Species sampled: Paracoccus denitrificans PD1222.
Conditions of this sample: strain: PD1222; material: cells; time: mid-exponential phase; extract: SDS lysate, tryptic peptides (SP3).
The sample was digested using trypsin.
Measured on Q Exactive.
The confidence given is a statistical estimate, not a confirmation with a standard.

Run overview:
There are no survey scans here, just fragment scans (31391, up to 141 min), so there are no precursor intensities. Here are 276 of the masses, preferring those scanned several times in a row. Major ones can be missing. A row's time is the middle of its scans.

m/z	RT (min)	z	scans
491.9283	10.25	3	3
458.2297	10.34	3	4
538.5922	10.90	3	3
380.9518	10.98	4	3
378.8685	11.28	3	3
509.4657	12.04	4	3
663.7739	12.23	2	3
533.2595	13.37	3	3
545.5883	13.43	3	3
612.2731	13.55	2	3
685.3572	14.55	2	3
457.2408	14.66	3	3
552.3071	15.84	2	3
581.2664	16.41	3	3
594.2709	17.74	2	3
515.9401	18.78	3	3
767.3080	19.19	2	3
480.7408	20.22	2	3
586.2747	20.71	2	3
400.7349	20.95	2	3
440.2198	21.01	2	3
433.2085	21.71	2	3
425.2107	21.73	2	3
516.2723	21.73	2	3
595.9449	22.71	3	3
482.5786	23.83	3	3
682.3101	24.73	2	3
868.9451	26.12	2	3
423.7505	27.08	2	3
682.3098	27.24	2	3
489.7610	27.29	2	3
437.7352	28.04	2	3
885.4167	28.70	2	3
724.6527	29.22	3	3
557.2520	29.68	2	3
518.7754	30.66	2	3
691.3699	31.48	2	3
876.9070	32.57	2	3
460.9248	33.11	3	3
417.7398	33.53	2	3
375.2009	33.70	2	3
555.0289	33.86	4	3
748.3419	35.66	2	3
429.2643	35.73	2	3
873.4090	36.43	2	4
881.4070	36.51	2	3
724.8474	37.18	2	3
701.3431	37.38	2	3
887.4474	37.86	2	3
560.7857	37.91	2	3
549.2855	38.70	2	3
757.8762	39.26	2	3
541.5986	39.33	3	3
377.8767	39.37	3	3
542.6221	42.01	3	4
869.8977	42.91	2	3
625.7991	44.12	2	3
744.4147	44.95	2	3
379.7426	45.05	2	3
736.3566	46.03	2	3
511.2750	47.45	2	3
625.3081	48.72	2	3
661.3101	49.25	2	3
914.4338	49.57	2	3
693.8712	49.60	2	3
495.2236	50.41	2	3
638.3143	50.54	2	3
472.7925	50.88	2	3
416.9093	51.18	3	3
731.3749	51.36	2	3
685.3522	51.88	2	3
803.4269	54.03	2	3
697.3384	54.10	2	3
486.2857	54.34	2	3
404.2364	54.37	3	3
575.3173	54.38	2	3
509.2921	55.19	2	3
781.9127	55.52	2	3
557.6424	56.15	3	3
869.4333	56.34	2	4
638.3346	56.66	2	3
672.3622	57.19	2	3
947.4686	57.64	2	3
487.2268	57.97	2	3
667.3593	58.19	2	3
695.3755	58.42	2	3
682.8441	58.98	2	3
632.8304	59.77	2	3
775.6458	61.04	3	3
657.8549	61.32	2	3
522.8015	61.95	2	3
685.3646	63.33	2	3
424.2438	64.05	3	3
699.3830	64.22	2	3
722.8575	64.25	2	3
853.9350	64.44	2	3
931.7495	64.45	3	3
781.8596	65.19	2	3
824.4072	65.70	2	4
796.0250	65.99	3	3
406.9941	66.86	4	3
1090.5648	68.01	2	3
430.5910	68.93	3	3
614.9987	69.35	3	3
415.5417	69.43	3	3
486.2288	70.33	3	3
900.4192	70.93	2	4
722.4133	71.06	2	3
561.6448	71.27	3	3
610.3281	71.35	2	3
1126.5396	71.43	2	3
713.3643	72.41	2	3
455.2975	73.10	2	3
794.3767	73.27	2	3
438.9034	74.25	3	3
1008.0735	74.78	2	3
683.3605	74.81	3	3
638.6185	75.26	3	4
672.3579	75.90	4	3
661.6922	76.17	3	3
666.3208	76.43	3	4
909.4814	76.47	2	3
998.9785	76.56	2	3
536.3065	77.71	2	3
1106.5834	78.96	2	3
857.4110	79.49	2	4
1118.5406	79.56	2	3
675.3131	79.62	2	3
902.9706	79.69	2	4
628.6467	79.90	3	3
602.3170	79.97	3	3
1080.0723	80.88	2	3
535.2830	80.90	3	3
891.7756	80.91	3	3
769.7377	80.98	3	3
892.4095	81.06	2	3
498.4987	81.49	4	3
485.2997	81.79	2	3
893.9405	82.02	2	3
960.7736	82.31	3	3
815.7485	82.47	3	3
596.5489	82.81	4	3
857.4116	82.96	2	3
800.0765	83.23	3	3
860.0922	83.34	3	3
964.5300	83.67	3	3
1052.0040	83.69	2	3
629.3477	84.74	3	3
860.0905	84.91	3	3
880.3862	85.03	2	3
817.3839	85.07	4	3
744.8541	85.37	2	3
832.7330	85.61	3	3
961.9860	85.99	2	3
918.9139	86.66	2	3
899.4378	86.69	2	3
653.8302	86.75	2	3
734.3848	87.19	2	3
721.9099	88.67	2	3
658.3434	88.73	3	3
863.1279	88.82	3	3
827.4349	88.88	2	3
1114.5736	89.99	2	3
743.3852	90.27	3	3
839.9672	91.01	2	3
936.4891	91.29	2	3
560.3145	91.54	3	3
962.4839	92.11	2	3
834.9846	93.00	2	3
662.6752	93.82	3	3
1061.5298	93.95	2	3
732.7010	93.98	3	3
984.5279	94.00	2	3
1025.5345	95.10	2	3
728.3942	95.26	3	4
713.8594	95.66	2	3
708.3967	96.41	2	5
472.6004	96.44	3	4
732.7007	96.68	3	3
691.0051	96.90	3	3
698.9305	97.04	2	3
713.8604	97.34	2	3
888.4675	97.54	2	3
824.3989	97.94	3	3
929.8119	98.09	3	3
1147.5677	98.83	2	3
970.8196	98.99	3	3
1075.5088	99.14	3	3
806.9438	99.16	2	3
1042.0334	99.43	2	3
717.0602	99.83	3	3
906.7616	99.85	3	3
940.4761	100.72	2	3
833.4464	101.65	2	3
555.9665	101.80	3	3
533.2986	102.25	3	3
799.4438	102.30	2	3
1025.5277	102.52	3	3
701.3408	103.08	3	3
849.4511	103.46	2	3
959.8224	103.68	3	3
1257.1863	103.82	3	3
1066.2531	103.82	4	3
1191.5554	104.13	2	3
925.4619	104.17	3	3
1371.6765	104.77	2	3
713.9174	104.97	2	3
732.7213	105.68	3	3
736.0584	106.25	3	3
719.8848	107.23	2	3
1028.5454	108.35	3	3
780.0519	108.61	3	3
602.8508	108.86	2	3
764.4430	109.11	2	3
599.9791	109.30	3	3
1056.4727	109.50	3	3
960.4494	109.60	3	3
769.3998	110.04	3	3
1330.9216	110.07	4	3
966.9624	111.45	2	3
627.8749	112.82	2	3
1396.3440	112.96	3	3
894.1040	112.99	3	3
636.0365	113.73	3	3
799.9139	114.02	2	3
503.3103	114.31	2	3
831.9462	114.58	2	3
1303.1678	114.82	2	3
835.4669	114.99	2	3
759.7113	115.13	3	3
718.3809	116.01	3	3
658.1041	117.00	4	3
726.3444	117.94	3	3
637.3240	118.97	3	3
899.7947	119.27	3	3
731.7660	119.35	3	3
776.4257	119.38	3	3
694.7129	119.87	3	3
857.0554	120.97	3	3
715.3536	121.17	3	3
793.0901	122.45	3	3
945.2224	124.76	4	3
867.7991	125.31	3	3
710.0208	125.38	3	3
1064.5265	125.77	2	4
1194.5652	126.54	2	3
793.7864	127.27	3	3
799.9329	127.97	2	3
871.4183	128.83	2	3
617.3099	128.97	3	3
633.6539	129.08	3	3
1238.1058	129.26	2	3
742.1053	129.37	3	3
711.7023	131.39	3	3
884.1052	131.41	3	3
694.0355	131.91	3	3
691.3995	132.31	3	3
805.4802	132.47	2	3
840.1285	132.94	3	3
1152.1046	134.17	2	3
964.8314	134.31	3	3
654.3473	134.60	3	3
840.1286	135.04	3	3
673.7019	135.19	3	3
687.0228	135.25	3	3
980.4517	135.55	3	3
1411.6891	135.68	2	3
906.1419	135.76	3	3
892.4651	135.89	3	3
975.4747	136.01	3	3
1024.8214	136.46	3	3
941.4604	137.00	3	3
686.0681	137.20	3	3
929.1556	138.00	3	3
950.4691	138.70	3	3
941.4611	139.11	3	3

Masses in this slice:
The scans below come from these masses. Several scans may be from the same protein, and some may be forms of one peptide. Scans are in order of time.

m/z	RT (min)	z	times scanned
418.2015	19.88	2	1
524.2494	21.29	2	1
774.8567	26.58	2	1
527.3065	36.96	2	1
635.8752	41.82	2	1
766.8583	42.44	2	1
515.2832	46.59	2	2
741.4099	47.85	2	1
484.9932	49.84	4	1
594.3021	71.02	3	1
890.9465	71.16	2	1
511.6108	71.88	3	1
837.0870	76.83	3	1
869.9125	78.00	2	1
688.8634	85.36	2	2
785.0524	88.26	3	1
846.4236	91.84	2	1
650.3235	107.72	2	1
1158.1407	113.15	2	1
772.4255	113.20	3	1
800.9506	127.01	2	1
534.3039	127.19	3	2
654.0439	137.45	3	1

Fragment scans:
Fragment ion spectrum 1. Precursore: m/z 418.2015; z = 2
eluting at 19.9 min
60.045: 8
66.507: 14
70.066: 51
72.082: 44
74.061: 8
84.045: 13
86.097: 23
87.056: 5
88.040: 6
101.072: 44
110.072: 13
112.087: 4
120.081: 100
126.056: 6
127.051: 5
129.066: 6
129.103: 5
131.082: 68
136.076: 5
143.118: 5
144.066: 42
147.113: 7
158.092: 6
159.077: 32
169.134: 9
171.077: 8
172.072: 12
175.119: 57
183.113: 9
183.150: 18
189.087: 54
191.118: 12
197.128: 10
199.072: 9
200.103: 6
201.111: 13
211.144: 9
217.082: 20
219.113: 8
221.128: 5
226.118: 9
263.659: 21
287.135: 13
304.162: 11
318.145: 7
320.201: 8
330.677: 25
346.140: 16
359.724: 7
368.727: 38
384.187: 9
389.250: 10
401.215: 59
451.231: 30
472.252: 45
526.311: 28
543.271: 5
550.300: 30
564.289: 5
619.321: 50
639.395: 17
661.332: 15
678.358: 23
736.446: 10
Assignment: DTFAPER
Assignment confidence: very high
Runners-up: none close
Interpreted peaks: 70.07 = immonium P, 74.06 = immonium T, 84.05 = immonium E-18, 88.04 = a1, 112.09 = immonium R-17, 120.08 = immonium F, 158.09 = y1-17, 175.12 = y1, 189.09 = a2, 199.07 = b2-18, 217.08 = b2, 287.14 = y2-17, 304.16 = y2, 346.14 = b3-18, 384.19 = y3-17, 401.22 = y3, 472.25 = y4, 619.32 = y5
Probable co-eluting peptide: VPLHTLR [z=2] - 197.13 = b2, 389.25 = y3, 526.31 = y4, 639.40 = y5, 736.45 = y6

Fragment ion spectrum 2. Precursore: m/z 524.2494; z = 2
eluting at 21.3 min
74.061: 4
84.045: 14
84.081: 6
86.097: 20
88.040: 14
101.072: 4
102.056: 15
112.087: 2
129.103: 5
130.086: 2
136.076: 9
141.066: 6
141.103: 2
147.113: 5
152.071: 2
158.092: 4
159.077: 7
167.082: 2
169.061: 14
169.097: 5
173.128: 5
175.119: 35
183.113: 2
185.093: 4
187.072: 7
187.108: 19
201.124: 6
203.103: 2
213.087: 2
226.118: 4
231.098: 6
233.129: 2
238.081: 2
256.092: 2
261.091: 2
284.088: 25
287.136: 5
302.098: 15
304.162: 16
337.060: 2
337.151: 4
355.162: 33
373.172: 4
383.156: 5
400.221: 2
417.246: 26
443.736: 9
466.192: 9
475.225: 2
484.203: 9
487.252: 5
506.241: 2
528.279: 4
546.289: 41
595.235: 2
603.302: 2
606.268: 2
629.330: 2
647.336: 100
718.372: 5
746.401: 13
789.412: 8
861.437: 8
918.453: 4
Assignment: EGDVTEIER
Assignment confidence: very high
Runners-up: none close
Interpreted peaks: 74.06 = immonium T, 84.05 = immonium E-18, 86.10 = immonium L/I, 88.04 = immonium D, 102.06 = a1, 112.09 = immonium R-17, 158.09 = y1-17, 159.08 = a2, 169.06 = b2-18, 173.13 = int VT-28, 175.12 = y1, 183.11 = int VT-18, 187.07 = b2, 201.12 = int VT, 203.10 = int TE-28, 213.09 = int TE-18, 231.10 = int TE, 284.09 = b3-18, 287.14 = y2-17, 302.10 = b3, 304.16 = y2, 373.17 = int GDVT, 383.16 = b4-18, 400.22 = y3-17, 417.25 = y3, 484.20 = b5-18, 528.28 = y4-18, 546.29 = y4, 629.33 = y5-18, 647.34 = y5, 746.40 = y6, 861.44 = y7, 918.45 = y8

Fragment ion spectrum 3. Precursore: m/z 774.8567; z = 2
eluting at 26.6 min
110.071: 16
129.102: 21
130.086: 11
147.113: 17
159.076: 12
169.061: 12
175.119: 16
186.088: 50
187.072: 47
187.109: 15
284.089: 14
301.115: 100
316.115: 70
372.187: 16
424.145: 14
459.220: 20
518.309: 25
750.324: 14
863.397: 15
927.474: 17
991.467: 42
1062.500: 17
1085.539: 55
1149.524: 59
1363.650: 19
Assignment: GQDVSAGALNDAM(+15.99)QR
Assignment confidence: very high
Runners-up: none close
Interpreted peaks: 159.08 = int SA, 169.06 = b2-17, 175.12 = y1, 186.09 = b2, 187.07 = int DA, 187.11 = int VS, 284.09 = b3-17, 301.12 = b3, 750.32 = y6, 863.40 = y7, 991.47 = y9, 1062.50 = y10, 1085.54 = y11-64, 1149.52 = y11, 1363.65 = y13

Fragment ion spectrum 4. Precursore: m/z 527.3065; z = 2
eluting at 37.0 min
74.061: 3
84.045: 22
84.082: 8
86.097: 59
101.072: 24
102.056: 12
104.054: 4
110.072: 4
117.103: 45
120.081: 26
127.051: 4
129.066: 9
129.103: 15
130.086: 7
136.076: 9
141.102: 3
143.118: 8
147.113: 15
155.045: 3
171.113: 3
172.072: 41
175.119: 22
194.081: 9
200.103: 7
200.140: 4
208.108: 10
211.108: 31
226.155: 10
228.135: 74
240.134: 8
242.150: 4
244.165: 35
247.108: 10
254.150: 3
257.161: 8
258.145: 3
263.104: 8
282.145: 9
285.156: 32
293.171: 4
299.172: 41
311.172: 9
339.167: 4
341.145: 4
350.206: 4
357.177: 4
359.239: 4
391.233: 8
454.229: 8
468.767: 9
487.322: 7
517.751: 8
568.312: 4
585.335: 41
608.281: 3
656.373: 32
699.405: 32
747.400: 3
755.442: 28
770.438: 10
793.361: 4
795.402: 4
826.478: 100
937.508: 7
Assignment: VQAVAPELAR
Assignment confidence: very high
Runners-up: none close
Interpreted peaks: 84.05 = immonium E-18, 86.10 = immonium L/I, 101.07 = immonium Q, 102.06 = immonium E, 143.12 = int AV-28, 171.11 = int AV, 175.12 = y1, 200.10 = int QA, 200.14 = a2, 211.11 = b2-17, 228.14 = b2, 242.15 = int AVA, 282.15 = b3-17, 293.17 = y5(2+), 299.17 = b3, 359.24 = y3, 468.77 = y9-18(2+), 568.31 = y5-17, 585.34 = y5, 656.37 = y6, 755.44 = y7, 826.48 = y8, 937.51 = y9-17

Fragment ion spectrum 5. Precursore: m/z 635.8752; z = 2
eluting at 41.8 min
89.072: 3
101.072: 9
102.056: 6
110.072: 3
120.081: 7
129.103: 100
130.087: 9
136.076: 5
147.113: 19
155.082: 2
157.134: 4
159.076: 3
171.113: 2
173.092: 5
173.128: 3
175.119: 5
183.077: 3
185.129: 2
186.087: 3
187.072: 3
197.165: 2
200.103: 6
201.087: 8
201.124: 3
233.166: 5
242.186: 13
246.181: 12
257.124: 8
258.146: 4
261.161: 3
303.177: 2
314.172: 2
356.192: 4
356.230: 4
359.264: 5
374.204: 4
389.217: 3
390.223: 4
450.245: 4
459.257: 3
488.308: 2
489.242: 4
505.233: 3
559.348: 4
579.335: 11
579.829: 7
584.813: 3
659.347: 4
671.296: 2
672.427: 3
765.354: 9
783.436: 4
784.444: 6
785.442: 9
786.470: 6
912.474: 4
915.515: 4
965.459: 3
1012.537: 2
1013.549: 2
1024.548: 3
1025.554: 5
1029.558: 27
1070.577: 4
Assignment: LKNENLAEIVK
Assignment confidence: very high
Runners-up: none close
Interpreted peaks: 102.06 = immonium E, 129.10 = y1-18, 130.09 = y1-17, 147.11 = y1, 242.19 = b2, 246.18 = y2, 314.17 = int LAE, 356.23 = b3, 359.26 = y3, 488.31 = y4, 559.35 = y5, 579.34 = y10(2+), 672.43 = y6, 783.44 = b7, 786.47 = y7, 912.47 = b8, 915.52 = y8, 1012.54 = y9-17, 1013.55 = y9-17 13C, 1025.55 = b9, 1029.56 = y9

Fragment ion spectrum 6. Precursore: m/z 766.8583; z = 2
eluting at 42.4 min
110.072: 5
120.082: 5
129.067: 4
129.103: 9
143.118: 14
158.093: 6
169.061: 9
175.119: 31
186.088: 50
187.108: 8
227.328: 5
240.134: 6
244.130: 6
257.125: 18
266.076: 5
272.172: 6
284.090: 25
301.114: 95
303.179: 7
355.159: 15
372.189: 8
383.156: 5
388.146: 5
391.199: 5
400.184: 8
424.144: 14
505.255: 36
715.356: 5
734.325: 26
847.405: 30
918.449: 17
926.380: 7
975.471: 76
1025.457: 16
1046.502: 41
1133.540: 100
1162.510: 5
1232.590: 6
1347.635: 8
Relative to scan 3, this peptide measures about 16.00 Da lighter. Shared peaks include scan 3's b2, b3 and y1. Moved by the same mass: that scan's y6 to 734.33, y7 to 847.41, y9 to 975.47, y10 to 1046.50, y11 to 1133.54.
Assignment: GQDVSAGALNDAMQR
Assignment confidence: very high
Runners-up: none close
Interpreted peaks: 129.07 = int AG, 158.09 = a2, 169.06 = b2-17, 175.12 = y1, 186.09 = b2, 187.11 = int VS, 284.09 = b3-17, 301.11 = b3, 303.18 = y2, 372.19 = a4, 383.16 = b4-17, 400.18 = b4, 505.26 = y4, 734.33 = y6, 847.41 = y7, 918.45 = y8, 975.47 = y9, 1046.50 = y10, 1133.54 = y11, 1347.64 = y13

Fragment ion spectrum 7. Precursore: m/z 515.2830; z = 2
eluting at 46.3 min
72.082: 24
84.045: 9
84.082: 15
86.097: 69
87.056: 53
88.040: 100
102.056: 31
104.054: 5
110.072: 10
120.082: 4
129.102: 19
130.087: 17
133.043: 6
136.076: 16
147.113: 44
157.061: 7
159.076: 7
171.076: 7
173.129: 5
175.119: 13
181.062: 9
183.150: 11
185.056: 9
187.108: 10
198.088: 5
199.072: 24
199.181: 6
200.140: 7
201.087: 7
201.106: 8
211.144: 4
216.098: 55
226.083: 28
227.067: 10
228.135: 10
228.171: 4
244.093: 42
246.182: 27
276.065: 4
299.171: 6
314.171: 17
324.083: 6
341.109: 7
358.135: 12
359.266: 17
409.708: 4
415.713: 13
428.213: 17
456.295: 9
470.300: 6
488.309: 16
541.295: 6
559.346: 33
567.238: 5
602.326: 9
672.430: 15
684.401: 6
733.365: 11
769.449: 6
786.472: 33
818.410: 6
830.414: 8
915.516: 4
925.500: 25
Relative to scan 5, this peptide measures about 241.18 Da lighter. The peaks in common include that scan's y1, y2, y3, y4, y5, y6, y7 and y8.
Assignment: NENLAEIVK
Assignment confidence: very high
Runners-up: none close
Interpreted peaks: 72.08 = immonium V, 84.05 = immonium E-18, 84.08 = immonium K-17, 86.10 = immonium L/I, 87.06 = a1, 102.06 = immonium E, 129.10 = y1-18, 130.09 = y1-17, 147.11 = y1, 200.14 = int NL-28, 201.09 = int AE, 216.10 = a2, 226.08 = b2-18, 227.07 = b2-17, 228.14 = int NL, 228.17 = y2-18, 244.09 = b2, 246.18 = y2, 299.17 = int NLA, 314.17 = int LAE, 341.11 = b3-17, 358.14 = b3, 359.27 = y3, 428.21 = int ENLA, 470.30 = y4-18, 488.31 = y4, 559.35 = y5, 672.43 = y6, 769.45 = y7-17, 786.47 = y7, 915.52 = y8

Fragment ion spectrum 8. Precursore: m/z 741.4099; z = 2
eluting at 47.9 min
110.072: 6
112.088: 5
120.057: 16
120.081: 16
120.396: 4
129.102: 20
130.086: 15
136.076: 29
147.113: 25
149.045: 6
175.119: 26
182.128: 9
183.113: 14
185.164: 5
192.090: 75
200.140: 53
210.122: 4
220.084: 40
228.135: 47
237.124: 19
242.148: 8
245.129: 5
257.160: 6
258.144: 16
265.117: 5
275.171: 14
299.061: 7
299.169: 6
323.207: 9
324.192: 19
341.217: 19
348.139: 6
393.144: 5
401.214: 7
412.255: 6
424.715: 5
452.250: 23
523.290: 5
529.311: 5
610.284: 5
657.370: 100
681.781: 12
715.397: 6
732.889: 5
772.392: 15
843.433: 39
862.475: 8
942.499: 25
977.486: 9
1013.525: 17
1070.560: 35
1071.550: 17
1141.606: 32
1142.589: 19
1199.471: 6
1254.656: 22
Assignment: QVLAGAVADPATAAAR
Assignment confidence: very high
Runners-up: none close
Interpreted peaks: 112.09 = immonium R-17, 175.12 = y1, 200.14 = a2, 210.12 = b2-18, 228.14 = b2, 242.15 = int LAG, 299.17 = int AGAV, 323.21 = b3-18, 324.19 = b3-17, 341.22 = b3, 412.26 = b4, 452.25 = b5-17, 523.29 = b6-17, 657.37 = y7, 732.89 = p-17(2+), 772.39 = y8, 843.43 = y9, 942.50 = y10, 1013.53 = y11, 1070.56 = y12, 1141.61 = y13

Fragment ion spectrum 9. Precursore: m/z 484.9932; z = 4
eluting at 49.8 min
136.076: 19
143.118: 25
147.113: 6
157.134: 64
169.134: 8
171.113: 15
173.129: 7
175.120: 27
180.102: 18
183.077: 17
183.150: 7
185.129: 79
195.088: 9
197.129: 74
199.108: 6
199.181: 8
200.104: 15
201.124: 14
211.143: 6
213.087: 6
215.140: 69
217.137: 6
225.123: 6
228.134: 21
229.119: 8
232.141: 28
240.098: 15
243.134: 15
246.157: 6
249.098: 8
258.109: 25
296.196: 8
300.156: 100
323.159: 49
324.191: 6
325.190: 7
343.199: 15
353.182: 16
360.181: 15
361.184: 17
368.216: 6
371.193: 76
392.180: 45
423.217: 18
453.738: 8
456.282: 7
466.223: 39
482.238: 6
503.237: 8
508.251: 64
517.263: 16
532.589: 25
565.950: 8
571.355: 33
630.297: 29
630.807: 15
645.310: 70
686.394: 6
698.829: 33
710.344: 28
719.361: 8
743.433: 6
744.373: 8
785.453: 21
Assignment: EIVAQHGLEDTVHFEGR
Assignment confidence: very high
Runners-up: none close
Interpreted peaks: 175.12 = y1, 215.14 = a2, 225.12 = b2-18, 232.14 = y2, 243.13 = b2, 300.16 = int GLE, 323.16 = y5(2+), 324.19 = b3-18, 361.18 = y3, 423.22 = y7(2+), 466.22 = y12(3+), 508.25 = y4, 532.59 = y14(3+), 630.30 = y11(2+), 645.31 = y5, 698.83 = y12(2+), 744.37 = y6

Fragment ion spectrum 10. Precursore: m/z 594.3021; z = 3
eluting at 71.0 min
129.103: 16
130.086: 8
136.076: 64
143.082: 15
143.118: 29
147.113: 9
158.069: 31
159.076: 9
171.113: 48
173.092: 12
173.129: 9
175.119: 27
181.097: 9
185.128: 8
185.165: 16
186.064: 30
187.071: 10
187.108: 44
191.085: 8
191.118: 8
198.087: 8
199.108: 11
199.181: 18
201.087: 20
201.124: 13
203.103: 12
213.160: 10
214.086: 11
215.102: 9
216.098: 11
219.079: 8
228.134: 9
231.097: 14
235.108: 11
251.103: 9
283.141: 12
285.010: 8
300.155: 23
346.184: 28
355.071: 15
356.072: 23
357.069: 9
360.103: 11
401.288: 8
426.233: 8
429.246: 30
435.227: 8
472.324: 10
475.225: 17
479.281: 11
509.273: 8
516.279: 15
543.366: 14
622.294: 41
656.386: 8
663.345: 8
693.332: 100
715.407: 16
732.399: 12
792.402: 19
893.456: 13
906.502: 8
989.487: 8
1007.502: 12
Assignment: VAEYPTINTVAFEGNR
Assignment confidence: very high
Runners-up: none close
Interpreted peaks: 136.08 = immonium Y, 143.12 = a2, 171.11 = b2, 175.12 = y1, 300.16 = b3, 346.18 = y3, 426.23 = int PTIN, 475.23 = y4, 622.29 = y5, 693.33 = y6, 792.40 = y7, 893.46 = y8, 989.49 = b9, 1007.50 = y9

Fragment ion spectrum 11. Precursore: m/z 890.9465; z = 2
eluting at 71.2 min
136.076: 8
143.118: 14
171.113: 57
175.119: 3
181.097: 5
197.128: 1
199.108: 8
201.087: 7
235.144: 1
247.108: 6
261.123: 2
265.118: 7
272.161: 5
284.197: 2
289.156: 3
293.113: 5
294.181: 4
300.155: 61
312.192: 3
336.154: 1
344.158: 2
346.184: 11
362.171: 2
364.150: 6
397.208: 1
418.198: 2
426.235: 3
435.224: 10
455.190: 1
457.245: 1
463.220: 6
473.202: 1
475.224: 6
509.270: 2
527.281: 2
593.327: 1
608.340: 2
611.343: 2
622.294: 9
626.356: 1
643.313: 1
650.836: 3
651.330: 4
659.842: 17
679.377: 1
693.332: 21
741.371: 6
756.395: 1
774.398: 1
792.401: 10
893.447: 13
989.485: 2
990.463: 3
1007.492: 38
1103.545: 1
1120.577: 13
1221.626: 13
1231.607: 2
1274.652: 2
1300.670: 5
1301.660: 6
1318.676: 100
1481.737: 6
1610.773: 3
The same neutral mass as scan 10, in a different charge state and at about the same time. Recurring here: that scan's y1, y3, y4, y5, y6, y7, y8 and y9.
Assignment: VAEYPTINTVAFEGNR
Assignment confidence: very high
Runners-up: none close
Interpreted peaks: 136.08 = immonium Y, 143.12 = a2, 171.11 = b2, 175.12 = y1, 181.10 = int PT-18, 199.11 = int PT, 201.09 = int AE, 261.12 = int YP, 265.12 = int EY-28, 272.16 = a3, 293.11 = int EY, 294.18 = int PTI-18, 300.16 = b3, 312.19 = int PTI, 344.16 = int YPT-18, 346.18 = y3, 362.17 = int YPT, 364.15 = int AEY, 426.24 = int PTIN, 435.22 = a4, 463.22 = b4, 475.22 = y4, 527.28 = int PTINT, 622.29 = y5, 643.31 = b6-18, 650.84 = y12-18(2+), 651.33 = y12-17(2+), 659.84 = y12(2+), 693.33 = y6, 741.37 = y13(2+), 756.40 = b7-18, 774.40 = b7, 792.40 = y7, 893.45 = y8, 990.46 = y9-17, 1007.49 = y9, 1103.55 = y10-17, 1120.58 = y10, 1221.63 = y11, 1300.67 = y12-18, 1301.66 = y12-17, 1318.68 = y12, 1481.74 = y13, 1610.77 = y14

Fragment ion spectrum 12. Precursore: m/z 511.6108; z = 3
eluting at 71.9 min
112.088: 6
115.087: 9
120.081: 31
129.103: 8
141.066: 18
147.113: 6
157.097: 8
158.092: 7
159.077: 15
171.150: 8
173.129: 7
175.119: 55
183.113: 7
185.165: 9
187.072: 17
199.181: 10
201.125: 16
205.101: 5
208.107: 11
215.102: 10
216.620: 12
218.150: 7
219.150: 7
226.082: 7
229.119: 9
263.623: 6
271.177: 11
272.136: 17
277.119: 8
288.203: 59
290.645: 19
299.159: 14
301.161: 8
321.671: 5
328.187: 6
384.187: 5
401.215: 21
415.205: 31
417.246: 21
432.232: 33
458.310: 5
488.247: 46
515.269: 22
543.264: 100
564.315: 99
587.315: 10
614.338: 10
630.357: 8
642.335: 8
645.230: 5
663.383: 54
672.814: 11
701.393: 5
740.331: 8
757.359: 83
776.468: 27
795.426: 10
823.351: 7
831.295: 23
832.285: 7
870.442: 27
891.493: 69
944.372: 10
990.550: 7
Assignment: RGSNQVDLVFEIR
Assignment confidence: very high
Runners-up: none close
Interpreted peaks: 112.09 = immonium R-17, 120.08 = immonium F, 158.09 = y1-17, 175.12 = y1, 201.13 = int DL-28, 208.11 = b4(2+), 215.10 = int VD, 229.12 = int DL, 263.62 = b5-17(2+), 271.18 = y2-17, 272.14 = b5(2+), 277.12 = int FE, 288.20 = y2, 301.16 = b3, 321.67 = b6(2+), 328.19 = int VDL, 415.21 = b4, 417.25 = y3, 515.27 = a5, 543.26 = b5, 564.32 = y4, 614.34 = a6, 642.34 = b6, 663.38 = y5, 740.33 = b7-17, 757.36 = b7, 776.47 = y6, 870.44 = b8, 891.49 = y7

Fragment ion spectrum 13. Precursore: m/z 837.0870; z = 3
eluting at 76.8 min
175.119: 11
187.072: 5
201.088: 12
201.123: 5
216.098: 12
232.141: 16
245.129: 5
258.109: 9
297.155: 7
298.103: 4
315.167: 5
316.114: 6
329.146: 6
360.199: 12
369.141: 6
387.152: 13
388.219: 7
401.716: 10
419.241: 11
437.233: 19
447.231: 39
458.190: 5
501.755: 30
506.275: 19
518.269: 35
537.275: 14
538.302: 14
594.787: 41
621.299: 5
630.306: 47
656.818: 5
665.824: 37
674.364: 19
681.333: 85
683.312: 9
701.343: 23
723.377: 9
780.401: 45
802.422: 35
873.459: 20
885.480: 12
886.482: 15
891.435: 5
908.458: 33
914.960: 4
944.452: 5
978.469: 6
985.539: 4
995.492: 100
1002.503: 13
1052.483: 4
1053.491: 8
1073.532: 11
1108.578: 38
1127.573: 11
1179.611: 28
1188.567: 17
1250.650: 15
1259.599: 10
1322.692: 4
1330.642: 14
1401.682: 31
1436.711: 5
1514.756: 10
Assignment: RVYSPAQAEADAAAISQVYASQGR
Assignment confidence: very high
Runners-up: none close
Interpreted peaks: 175.12 = y1, 187.07 = int AD, 201.09 = int AE, 201.12 = int IS, 216.10 = int SQ, 232.14 = y2, 245.13 = b4-17(2+), 258.11 = int ADA, 297.16 = int PAQ, 298.10 = int EAD-18, 315.17 = int SQV, 316.11 = int EAD, 329.15 = int QAE, 360.20 = y3, 387.15 = int AEAD, 401.72 = b7(2+), 419.24 = b3, 437.23 = b8(2+), 447.23 = y4, 501.76 = b9(2+), 506.28 = b4, 518.27 = y5, 537.28 = b10(2+), 594.79 = b11(2+), 621.30 = b12-18(2+), 630.31 = b12(2+), 656.82 = b13-18(2+), 665.82 = b13(2+), 674.36 = b6, 681.33 = y6, 701.34 = b14(2+), 780.40 = y7, 802.42 = b7, 873.46 = b8, 891.44 = y8-17, 908.46 = y8, 914.96 = b18(2+), 978.47 = y9-17, 995.49 = y9, 1002.50 = b9, 1073.53 = b10, 1108.58 = y10, 1179.61 = y11, 1188.57 = b11, 1250.65 = y12, 1259.60 = b12, 1330.64 = b13, 1401.68 = b14, 1436.71 = y14, 1514.76 = b15

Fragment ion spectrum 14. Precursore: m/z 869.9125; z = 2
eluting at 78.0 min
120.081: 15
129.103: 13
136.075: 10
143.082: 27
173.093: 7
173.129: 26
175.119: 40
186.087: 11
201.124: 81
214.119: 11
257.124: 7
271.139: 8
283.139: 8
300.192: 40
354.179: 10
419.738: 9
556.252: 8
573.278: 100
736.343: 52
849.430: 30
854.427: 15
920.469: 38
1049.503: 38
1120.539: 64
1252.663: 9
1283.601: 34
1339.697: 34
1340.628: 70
Assignment: AAAGQGYAEALYPWDR
Assignment confidence: very high
Runners-up: none close
Interpreted peaks: 136.08 = immonium Y, 143.08 = b2, 175.12 = y1, 186.09 = int GQ, 214.12 = b3, 257.12 = int AGQ, 271.14 = b4, 556.25 = y4-17, 573.28 = y4, 736.34 = y5, 849.43 = y6, 920.47 = y7, 1049.50 = y8, 1120.54 = y9, 1283.60 = y10, 1340.63 = y11

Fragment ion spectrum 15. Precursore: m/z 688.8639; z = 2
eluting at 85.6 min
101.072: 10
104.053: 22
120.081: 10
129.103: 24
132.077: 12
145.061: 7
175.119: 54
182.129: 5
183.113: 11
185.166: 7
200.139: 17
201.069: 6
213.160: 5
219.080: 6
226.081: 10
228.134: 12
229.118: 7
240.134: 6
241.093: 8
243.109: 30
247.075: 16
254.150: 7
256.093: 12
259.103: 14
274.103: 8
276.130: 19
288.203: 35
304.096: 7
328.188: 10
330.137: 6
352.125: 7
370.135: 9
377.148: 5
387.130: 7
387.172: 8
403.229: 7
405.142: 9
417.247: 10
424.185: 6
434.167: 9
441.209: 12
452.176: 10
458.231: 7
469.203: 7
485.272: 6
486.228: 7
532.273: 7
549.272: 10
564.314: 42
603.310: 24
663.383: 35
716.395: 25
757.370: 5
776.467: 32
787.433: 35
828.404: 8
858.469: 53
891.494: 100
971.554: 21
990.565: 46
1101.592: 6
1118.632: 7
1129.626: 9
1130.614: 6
Relative to scan 12, the neutral mass is about 156.10 Da lighter. The peaks in common include that scan's y1, y2, y3, y4, y5, y6 and y7. Moved by the same mass: that scan's b3 to 145.06 (b2 here), b4 to 259.10 (b3 here), b6 to 486.23 (b5 here).
Assignment: GSNQVDLVFEIR
Assignment confidence: very high
Runners-up: none close
Interpreted peaks: 101.07 = immonium Q, 120.08 = immonium F, 145.06 = b2, 175.12 = y1, 185.17 = int LV-28, 200.14 = int QV-28, 213.16 = int LV, 228.13 = int QV, 229.12 = int DL, 241.09 = b3-18, 243.11 = int NQ, 259.10 = b3, 288.20 = y2, 328.19 = int VDL, 370.14 = b4-17, 417.25 = y3, 469.20 = b5-17, 486.23 = b5, 564.31 = y4, 663.38 = y5, 776.47 = y6, 891.49 = y7, 990.57 = y8, 1101.59 = y9-17, 1118.63 = y9

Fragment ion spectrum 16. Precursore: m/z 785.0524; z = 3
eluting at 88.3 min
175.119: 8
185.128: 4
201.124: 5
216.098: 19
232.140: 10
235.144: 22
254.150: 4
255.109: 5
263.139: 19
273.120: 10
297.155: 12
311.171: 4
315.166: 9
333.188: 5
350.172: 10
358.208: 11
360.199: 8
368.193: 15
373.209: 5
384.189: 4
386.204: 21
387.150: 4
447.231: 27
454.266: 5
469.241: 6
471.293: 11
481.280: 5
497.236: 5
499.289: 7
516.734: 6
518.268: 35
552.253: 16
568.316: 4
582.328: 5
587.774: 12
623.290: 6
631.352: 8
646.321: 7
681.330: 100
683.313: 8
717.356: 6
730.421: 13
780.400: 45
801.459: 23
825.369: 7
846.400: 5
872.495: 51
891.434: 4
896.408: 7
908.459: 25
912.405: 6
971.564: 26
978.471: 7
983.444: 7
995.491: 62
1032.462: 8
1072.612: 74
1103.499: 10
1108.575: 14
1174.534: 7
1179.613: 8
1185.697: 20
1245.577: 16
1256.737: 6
Compared with scan 13, the neutral mass is about 156.10 Da lighter. The peaks in common include that scan's y2, y3, y6, y7, y8, y9, y10 and y11. Shifted by that mass: scan 13's b3 to 263.14 (b2 here), b4 to 350.17 (b3 here), b7 to 646.32 (b6 here), b8 to 717.36 (b7 here), b9 to 846.40 (b8 here).
Assignment: VYSPAQAEADAAAISQVYASQGR
Assignment confidence: very high
Runners-up: none close
Interpreted peaks: 175.12 = y1, 185.13 = int AI, 201.12 = int IS, 216.10 = int SQ, 232.14 = y2, 235.14 = a2, 255.11 = int SQG-18, 263.14 = b2, 273.12 = int SQG, 297.16 = int PAQ, 350.17 = b3, 360.20 = y3, 368.19 = int PAQA, 384.19 = int SPAQ, 387.15 = int AEAD, 497.24 = int PAQAE, 646.32 = b6, 681.33 = y6, 717.36 = b7, 780.40 = y7, 846.40 = b8, 891.43 = y8-17, 908.46 = y8, 978.47 = y9-17, 995.49 = y9, 1032.46 = b10, 1103.50 = b11, 1108.58 = y10, 1174.53 = b12, 1179.61 = y11, 1245.58 = b13
Probable co-eluting peptide: LGGSAITVAAVNALASR [z=2] - 315.17 = b4, 333.19 = y3, 386.20 = b5, 499.29 = b6, 631.35 = y6, 730.42 = y7, 801.46 = y8, 872.50 = y9, 971.56 = y10, 1072.61 = y11, 1185.70 = y12, 1256.74 = y13

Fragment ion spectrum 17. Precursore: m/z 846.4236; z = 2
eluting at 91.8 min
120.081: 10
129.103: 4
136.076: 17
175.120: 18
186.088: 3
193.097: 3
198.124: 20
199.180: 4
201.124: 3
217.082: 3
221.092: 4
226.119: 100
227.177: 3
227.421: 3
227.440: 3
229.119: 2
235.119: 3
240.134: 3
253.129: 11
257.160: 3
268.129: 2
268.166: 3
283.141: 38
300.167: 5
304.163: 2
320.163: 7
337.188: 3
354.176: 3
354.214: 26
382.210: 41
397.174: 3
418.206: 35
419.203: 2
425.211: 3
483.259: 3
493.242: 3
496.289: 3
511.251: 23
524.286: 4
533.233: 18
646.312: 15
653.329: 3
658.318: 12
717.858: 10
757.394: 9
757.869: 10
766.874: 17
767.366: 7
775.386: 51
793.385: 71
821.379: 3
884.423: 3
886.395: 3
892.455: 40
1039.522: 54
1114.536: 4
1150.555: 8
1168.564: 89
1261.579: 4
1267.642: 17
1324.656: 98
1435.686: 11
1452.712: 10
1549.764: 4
Assignment: AAPQGVEFVFLDNER
Assignment confidence: very high
Runners-up: none close
Interpreted peaks: 120.08 = immonium F, 175.12 = y1, 186.09 = int QG, 198.12 = int PQ-28, 201.12 = int VE-28, 226.12 = int PQ, 229.12 = int VE, 240.13 = b3, 283.14 = int PQG, 304.16 = y2, 354.18 = int APQG, 382.21 = int PQGV, 418.21 = y3, 425.21 = b5, 496.29 = a6, 511.25 = int PQGVE, 524.29 = b6, 533.23 = y4, 646.31 = y5, 653.33 = b7, 658.32 = int PQGVEF, 717.86 = y12-18(2+), 766.87 = y13-17(2+), 775.39 = y13(2+), 793.39 = y6, 892.46 = y7, 1039.52 = y8, 1150.56 = y9-18, 1168.56 = y9, 1267.64 = y10, 1324.66 = y11, 1435.69 = y12-17, 1452.71 = y12, 1549.76 = y13

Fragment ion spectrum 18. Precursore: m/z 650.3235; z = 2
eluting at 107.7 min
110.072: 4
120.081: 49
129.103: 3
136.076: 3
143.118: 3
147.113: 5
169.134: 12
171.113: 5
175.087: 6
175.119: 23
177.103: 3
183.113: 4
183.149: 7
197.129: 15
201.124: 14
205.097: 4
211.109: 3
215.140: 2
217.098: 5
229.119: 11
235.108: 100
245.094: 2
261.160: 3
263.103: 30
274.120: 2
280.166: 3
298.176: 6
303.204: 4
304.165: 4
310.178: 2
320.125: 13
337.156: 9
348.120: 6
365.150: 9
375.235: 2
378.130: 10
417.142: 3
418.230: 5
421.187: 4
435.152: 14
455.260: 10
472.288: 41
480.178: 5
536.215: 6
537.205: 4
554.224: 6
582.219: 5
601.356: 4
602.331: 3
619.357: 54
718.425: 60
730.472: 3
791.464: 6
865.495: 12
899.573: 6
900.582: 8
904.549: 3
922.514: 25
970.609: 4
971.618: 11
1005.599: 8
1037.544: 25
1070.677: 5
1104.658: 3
Assignment: DFDGFVFPSIR
Assignment confidence: very high
Runners-up: none close
Interpreted peaks: 120.08 = immonium F, 175.12 = y1, 177.10 = int GF-28, 183.11 = int SI-18, 201.12 = int SI, 205.10 = int GF, 235.11 = a2, 245.09 = b2-18, 263.10 = b2, 280.17 = int PSI-18, 298.18 = int PSI, 304.17 = int GFV, 320.13 = int FDG, 375.24 = y3, 378.13 = b3, 417.14 = b4-18, 435.15 = b4, 455.26 = y4-17, 472.29 = y4, 554.22 = a5, 582.22 = b5, 602.33 = y5-17, 619.36 = y5, 718.43 = y6, 865.50 = y7, 922.51 = y8, 1037.54 = y9

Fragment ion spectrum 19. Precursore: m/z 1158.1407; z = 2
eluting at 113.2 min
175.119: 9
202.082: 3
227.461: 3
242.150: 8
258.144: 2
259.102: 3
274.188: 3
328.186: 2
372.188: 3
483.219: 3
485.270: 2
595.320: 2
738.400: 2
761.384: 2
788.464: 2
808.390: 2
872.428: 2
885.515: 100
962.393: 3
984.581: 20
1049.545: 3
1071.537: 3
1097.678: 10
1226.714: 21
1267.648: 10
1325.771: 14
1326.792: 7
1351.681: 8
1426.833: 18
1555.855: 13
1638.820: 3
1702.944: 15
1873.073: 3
Assignment: LQNSGLFETVELVPSGGTLVVR
Assignment confidence: high
Runners-up: none close
Interpreted peaks: 175.12 = y1, 202.08 = int NS, 242.15 = b2, 258.14 = int SGL, 259.10 = int NSG, 274.19 = y2, 372.19 = int NSGL, 483.22 = b5-17, 595.32 = b6-18, 788.46 = y8, 872.43 = b8-17, 885.52 = y9, 984.58 = y10, 1071.54 = b10-18, 1097.68 = y11, 1226.71 = y12, 1325.77 = y13, 1426.83 = y14, 1555.86 = y15, 1702.94 = y16, 1873.07 = y18

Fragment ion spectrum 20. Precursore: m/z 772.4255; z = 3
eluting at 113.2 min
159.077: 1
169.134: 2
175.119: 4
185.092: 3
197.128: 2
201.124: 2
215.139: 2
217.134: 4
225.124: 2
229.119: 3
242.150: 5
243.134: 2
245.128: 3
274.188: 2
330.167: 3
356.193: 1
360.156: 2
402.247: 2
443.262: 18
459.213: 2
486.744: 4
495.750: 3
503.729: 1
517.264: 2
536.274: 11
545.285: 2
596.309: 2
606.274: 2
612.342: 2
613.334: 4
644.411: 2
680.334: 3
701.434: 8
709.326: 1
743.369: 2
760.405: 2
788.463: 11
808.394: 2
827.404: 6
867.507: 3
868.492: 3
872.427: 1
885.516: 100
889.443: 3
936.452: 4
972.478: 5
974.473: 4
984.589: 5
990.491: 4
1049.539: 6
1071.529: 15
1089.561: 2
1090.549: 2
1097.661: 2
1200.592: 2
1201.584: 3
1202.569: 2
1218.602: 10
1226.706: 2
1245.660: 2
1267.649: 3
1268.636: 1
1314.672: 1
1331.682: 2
The same neutral mass as scan 19, at another charge and at about the same time. Recurring here: that scan's b2, y1, y2, y8, y9, y10, y11 and y12.
Assignment: LQNSGLFETVELVPSGGTLVVR
Assignment confidence: very high
Runners-up: none close
Interpreted peaks: 169.13 = int VP-28, 175.12 = y1, 185.09 = int PS, 197.13 = int VP, 201.12 = int TV, 215.14 = int TL, 225.12 = b2-17, 229.12 = int VE, 242.15 = b2, 243.13 = int EL, 274.19 = y2, 330.17 = int ETV, 356.19 = b3, 443.26 = y9(2+), 596.31 = b6-17, 613.33 = b6, 644.41 = y6, 701.43 = y7, 743.37 = b7-17, 760.41 = b7, 788.46 = y8, 867.51 = y9-18, 868.49 = y9-17, 885.52 = y9, 889.44 = b8, 972.48 = b9-18, 984.59 = y10, 990.49 = b9, 1089.56 = b10, 1097.66 = y11, 1200.59 = b11-18, 1201.58 = b11-17, 1218.60 = b11, 1226.71 = y12, 1314.67 = b12-17, 1331.68 = b12
Probable co-eluting peptide: TGDGAGIHVQIPVPFFYDQVR [z=3] - 159.08 = b2, 402.25 = y3, 680.33 = y5, 709.33 = b8, 808.39 = b9, 827.40 = y6, 936.45 = b10, 974.47 = y7, 1049.54 = b11, 1071.53 = y8, 1245.66 = b13, 1267.65 = y10

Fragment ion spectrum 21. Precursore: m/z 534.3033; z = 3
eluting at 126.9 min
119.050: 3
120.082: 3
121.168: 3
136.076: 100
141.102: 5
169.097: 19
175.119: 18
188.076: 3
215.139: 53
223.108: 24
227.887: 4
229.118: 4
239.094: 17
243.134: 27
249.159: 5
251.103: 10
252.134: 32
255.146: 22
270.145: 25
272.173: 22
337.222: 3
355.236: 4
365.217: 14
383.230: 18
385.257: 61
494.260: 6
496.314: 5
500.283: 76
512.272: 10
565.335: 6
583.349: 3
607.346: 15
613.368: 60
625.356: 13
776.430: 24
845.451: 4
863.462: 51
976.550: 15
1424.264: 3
Assignment: IEPATILSYLDLPR
Assignment confidence: very high
Runners-up: none close
Interpreted peaks: 136.08 = immonium Y, 141.10 = int PA-28, 169.10 = int PA, 175.12 = y1, 215.14 = a2, 223.11 = int SY-28, 229.12 = int LD, 243.13 = b2, 251.10 = int SY, 252.13 = int PAT-18, 255.15 = y2-17, 270.15 = int PAT, 272.17 = y2, 383.23 = int PATI, 385.26 = y3, 494.26 = b5-18, 496.31 = int PATIL, 500.28 = y4, 512.27 = b5, 583.35 = int PATILS, 607.35 = b6-18, 613.37 = y5, 625.36 = b6, 776.43 = y6, 845.45 = y7-18, 863.46 = y7, 976.55 = y8

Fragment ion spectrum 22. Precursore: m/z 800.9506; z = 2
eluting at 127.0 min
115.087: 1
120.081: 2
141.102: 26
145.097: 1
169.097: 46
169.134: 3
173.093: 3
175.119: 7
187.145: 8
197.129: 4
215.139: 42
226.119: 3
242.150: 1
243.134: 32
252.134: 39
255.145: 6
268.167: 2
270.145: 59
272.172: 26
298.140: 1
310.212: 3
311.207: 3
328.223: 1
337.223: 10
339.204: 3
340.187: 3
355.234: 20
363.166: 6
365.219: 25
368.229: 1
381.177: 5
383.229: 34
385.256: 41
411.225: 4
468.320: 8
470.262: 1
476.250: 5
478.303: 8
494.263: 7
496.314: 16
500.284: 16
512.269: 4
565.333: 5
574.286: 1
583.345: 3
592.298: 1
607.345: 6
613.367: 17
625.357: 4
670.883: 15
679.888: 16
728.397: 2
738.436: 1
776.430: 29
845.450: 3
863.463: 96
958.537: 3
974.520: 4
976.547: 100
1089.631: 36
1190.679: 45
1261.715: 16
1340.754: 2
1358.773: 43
The same neutral mass as scan 21, in a different charge state and at about the same time. Recurring here: that scan's y1, y2, y3, y4, y5, y6, y7 and y8.
Assignment: IEPATILSYLDLPR
Assignment confidence: very high
Runners-up: none close
Interpreted peaks: 141.10 = int PA-28, 145.10 = int AT-28, 169.10 = int PA, 173.09 = int AT, 175.12 = y1, 215.14 = a2, 243.13 = b2, 252.13 = int PAT-18, 255.15 = y2-17, 270.15 = int PAT, 272.17 = y2, 298.14 = int EPA, 310.21 = int TIL-18, 328.22 = int TIL, 340.19 = b3, 368.23 = y3-17, 383.23 = a4, 385.26 = y3, 411.23 = b4, 494.26 = b5-18, 496.31 = int PATIL, 500.28 = y4, 512.27 = b5, 583.35 = int PATILS, 607.35 = b6-18, 613.37 = y5, 625.36 = b6, 670.88 = y12-18(2+), 679.89 = y12(2+), 738.44 = b7, 776.43 = y6, 845.45 = y7-18, 863.46 = y7, 958.54 = y8-18, 976.55 = y8, 1089.63 = y9, 1190.68 = y10, 1261.72 = y11, 1340.75 = y12-18, 1358.77 = y12

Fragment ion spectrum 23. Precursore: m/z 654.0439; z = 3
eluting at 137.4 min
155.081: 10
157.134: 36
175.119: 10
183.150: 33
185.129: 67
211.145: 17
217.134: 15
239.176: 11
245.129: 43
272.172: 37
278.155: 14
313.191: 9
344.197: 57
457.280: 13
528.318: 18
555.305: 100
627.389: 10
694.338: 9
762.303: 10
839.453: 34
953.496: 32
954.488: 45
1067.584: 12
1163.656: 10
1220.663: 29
Assignment: LAVPFVIGPLNGNLPWPR
Assignment confidence: very high
Runners-up: none close
Interpreted peaks: 155.08 = int GP, 157.13 = a2, 175.12 = y1, 183.15 = int PL-28, 185.13 = b2, 211.15 = int PL, 217.13 = int PF-28, 245.13 = int PF, 272.17 = y2, 278.16 = y4(2+), 344.20 = int VPF, 457.28 = int PFVI, 528.32 = b5, 555.31 = y4, 627.39 = b6, 839.45 = y7, 953.50 = y8, 1220.66 = y11

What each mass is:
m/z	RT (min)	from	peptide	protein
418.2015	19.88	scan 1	DTFAPER	bamA
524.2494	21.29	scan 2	EGDVTEIER	bamA
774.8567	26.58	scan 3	GQDVSAGALNDAM(+15.99)QR	bamA
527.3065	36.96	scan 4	VQAVAPELAR	bamA
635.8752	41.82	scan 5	LKNENLAEIVK	bamA
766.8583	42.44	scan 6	GQDVSAGALNDAMQR	bamA
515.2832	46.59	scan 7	NENLAEIVK	bamA
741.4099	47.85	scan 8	QVLAGAVADPATAAAR	Glycosyl transferase, group 1 (A1B878)
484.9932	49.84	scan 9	EIVAQHGLEDTVHFEGR	Glycosyl transferase, group 1 (A1B878)
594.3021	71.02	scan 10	VAEYPTINTVAFEGNR	bamA
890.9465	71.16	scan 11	VAEYPTINTVAFEGNR	bamA
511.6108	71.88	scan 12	RGSNQVDLVFEIR	bamA
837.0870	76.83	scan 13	RVYSPAQAEADAAAISQVYASQGR	bamA
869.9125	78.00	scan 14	AAAGQGYAEALYPWDR	Glycosyl transferase, group 1 (A1B878)
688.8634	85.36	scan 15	GSNQVDLVFEIR	bamA
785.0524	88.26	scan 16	VYSPAQAEADAAAISQVYASQGR	bamA
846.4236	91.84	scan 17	AAPQGVEFVFLDNER	Glycosyl transferase, group 1 (A1B878)
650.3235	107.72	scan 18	DFDGFVFPSIR	Glycosyl transferase, group 1 (A1B878)
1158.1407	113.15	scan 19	LQNSGLFETVELVPSGGTLVVR	bamA
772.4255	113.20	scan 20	LQNSGLFETVELVPSGGTLVVR	bamA
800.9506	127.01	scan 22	IEPATILSYLDLPR	bamA
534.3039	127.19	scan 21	IEPATILSYLDLPR	bamA
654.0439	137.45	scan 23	LAVPFVIGPLNGNLPWPR	Glycosyl transferase, group 1 (A1B878)

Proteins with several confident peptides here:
- Scans 1, 2, 3, 4, 5, 6, 7, 10, 11, 12, 13, 15, 16, 19, 20, 21 and 22: 13 peptides of Outer membrane protein assembly factor BamA (bamA, A1B971). These scans cover residues 46-112, 114-124, 129-152, 164-185, 218-224 and 246-255 of its 782 residues.
- Scans 8, 9, 14, 17, 18 and 23: 6 peptides of Glycosyl transferase, group 1 (Pden_3655, A1B878). These scans cover residues 65-79, 151-168, 297-313, 325-335 and 386-417 of its 442 residues.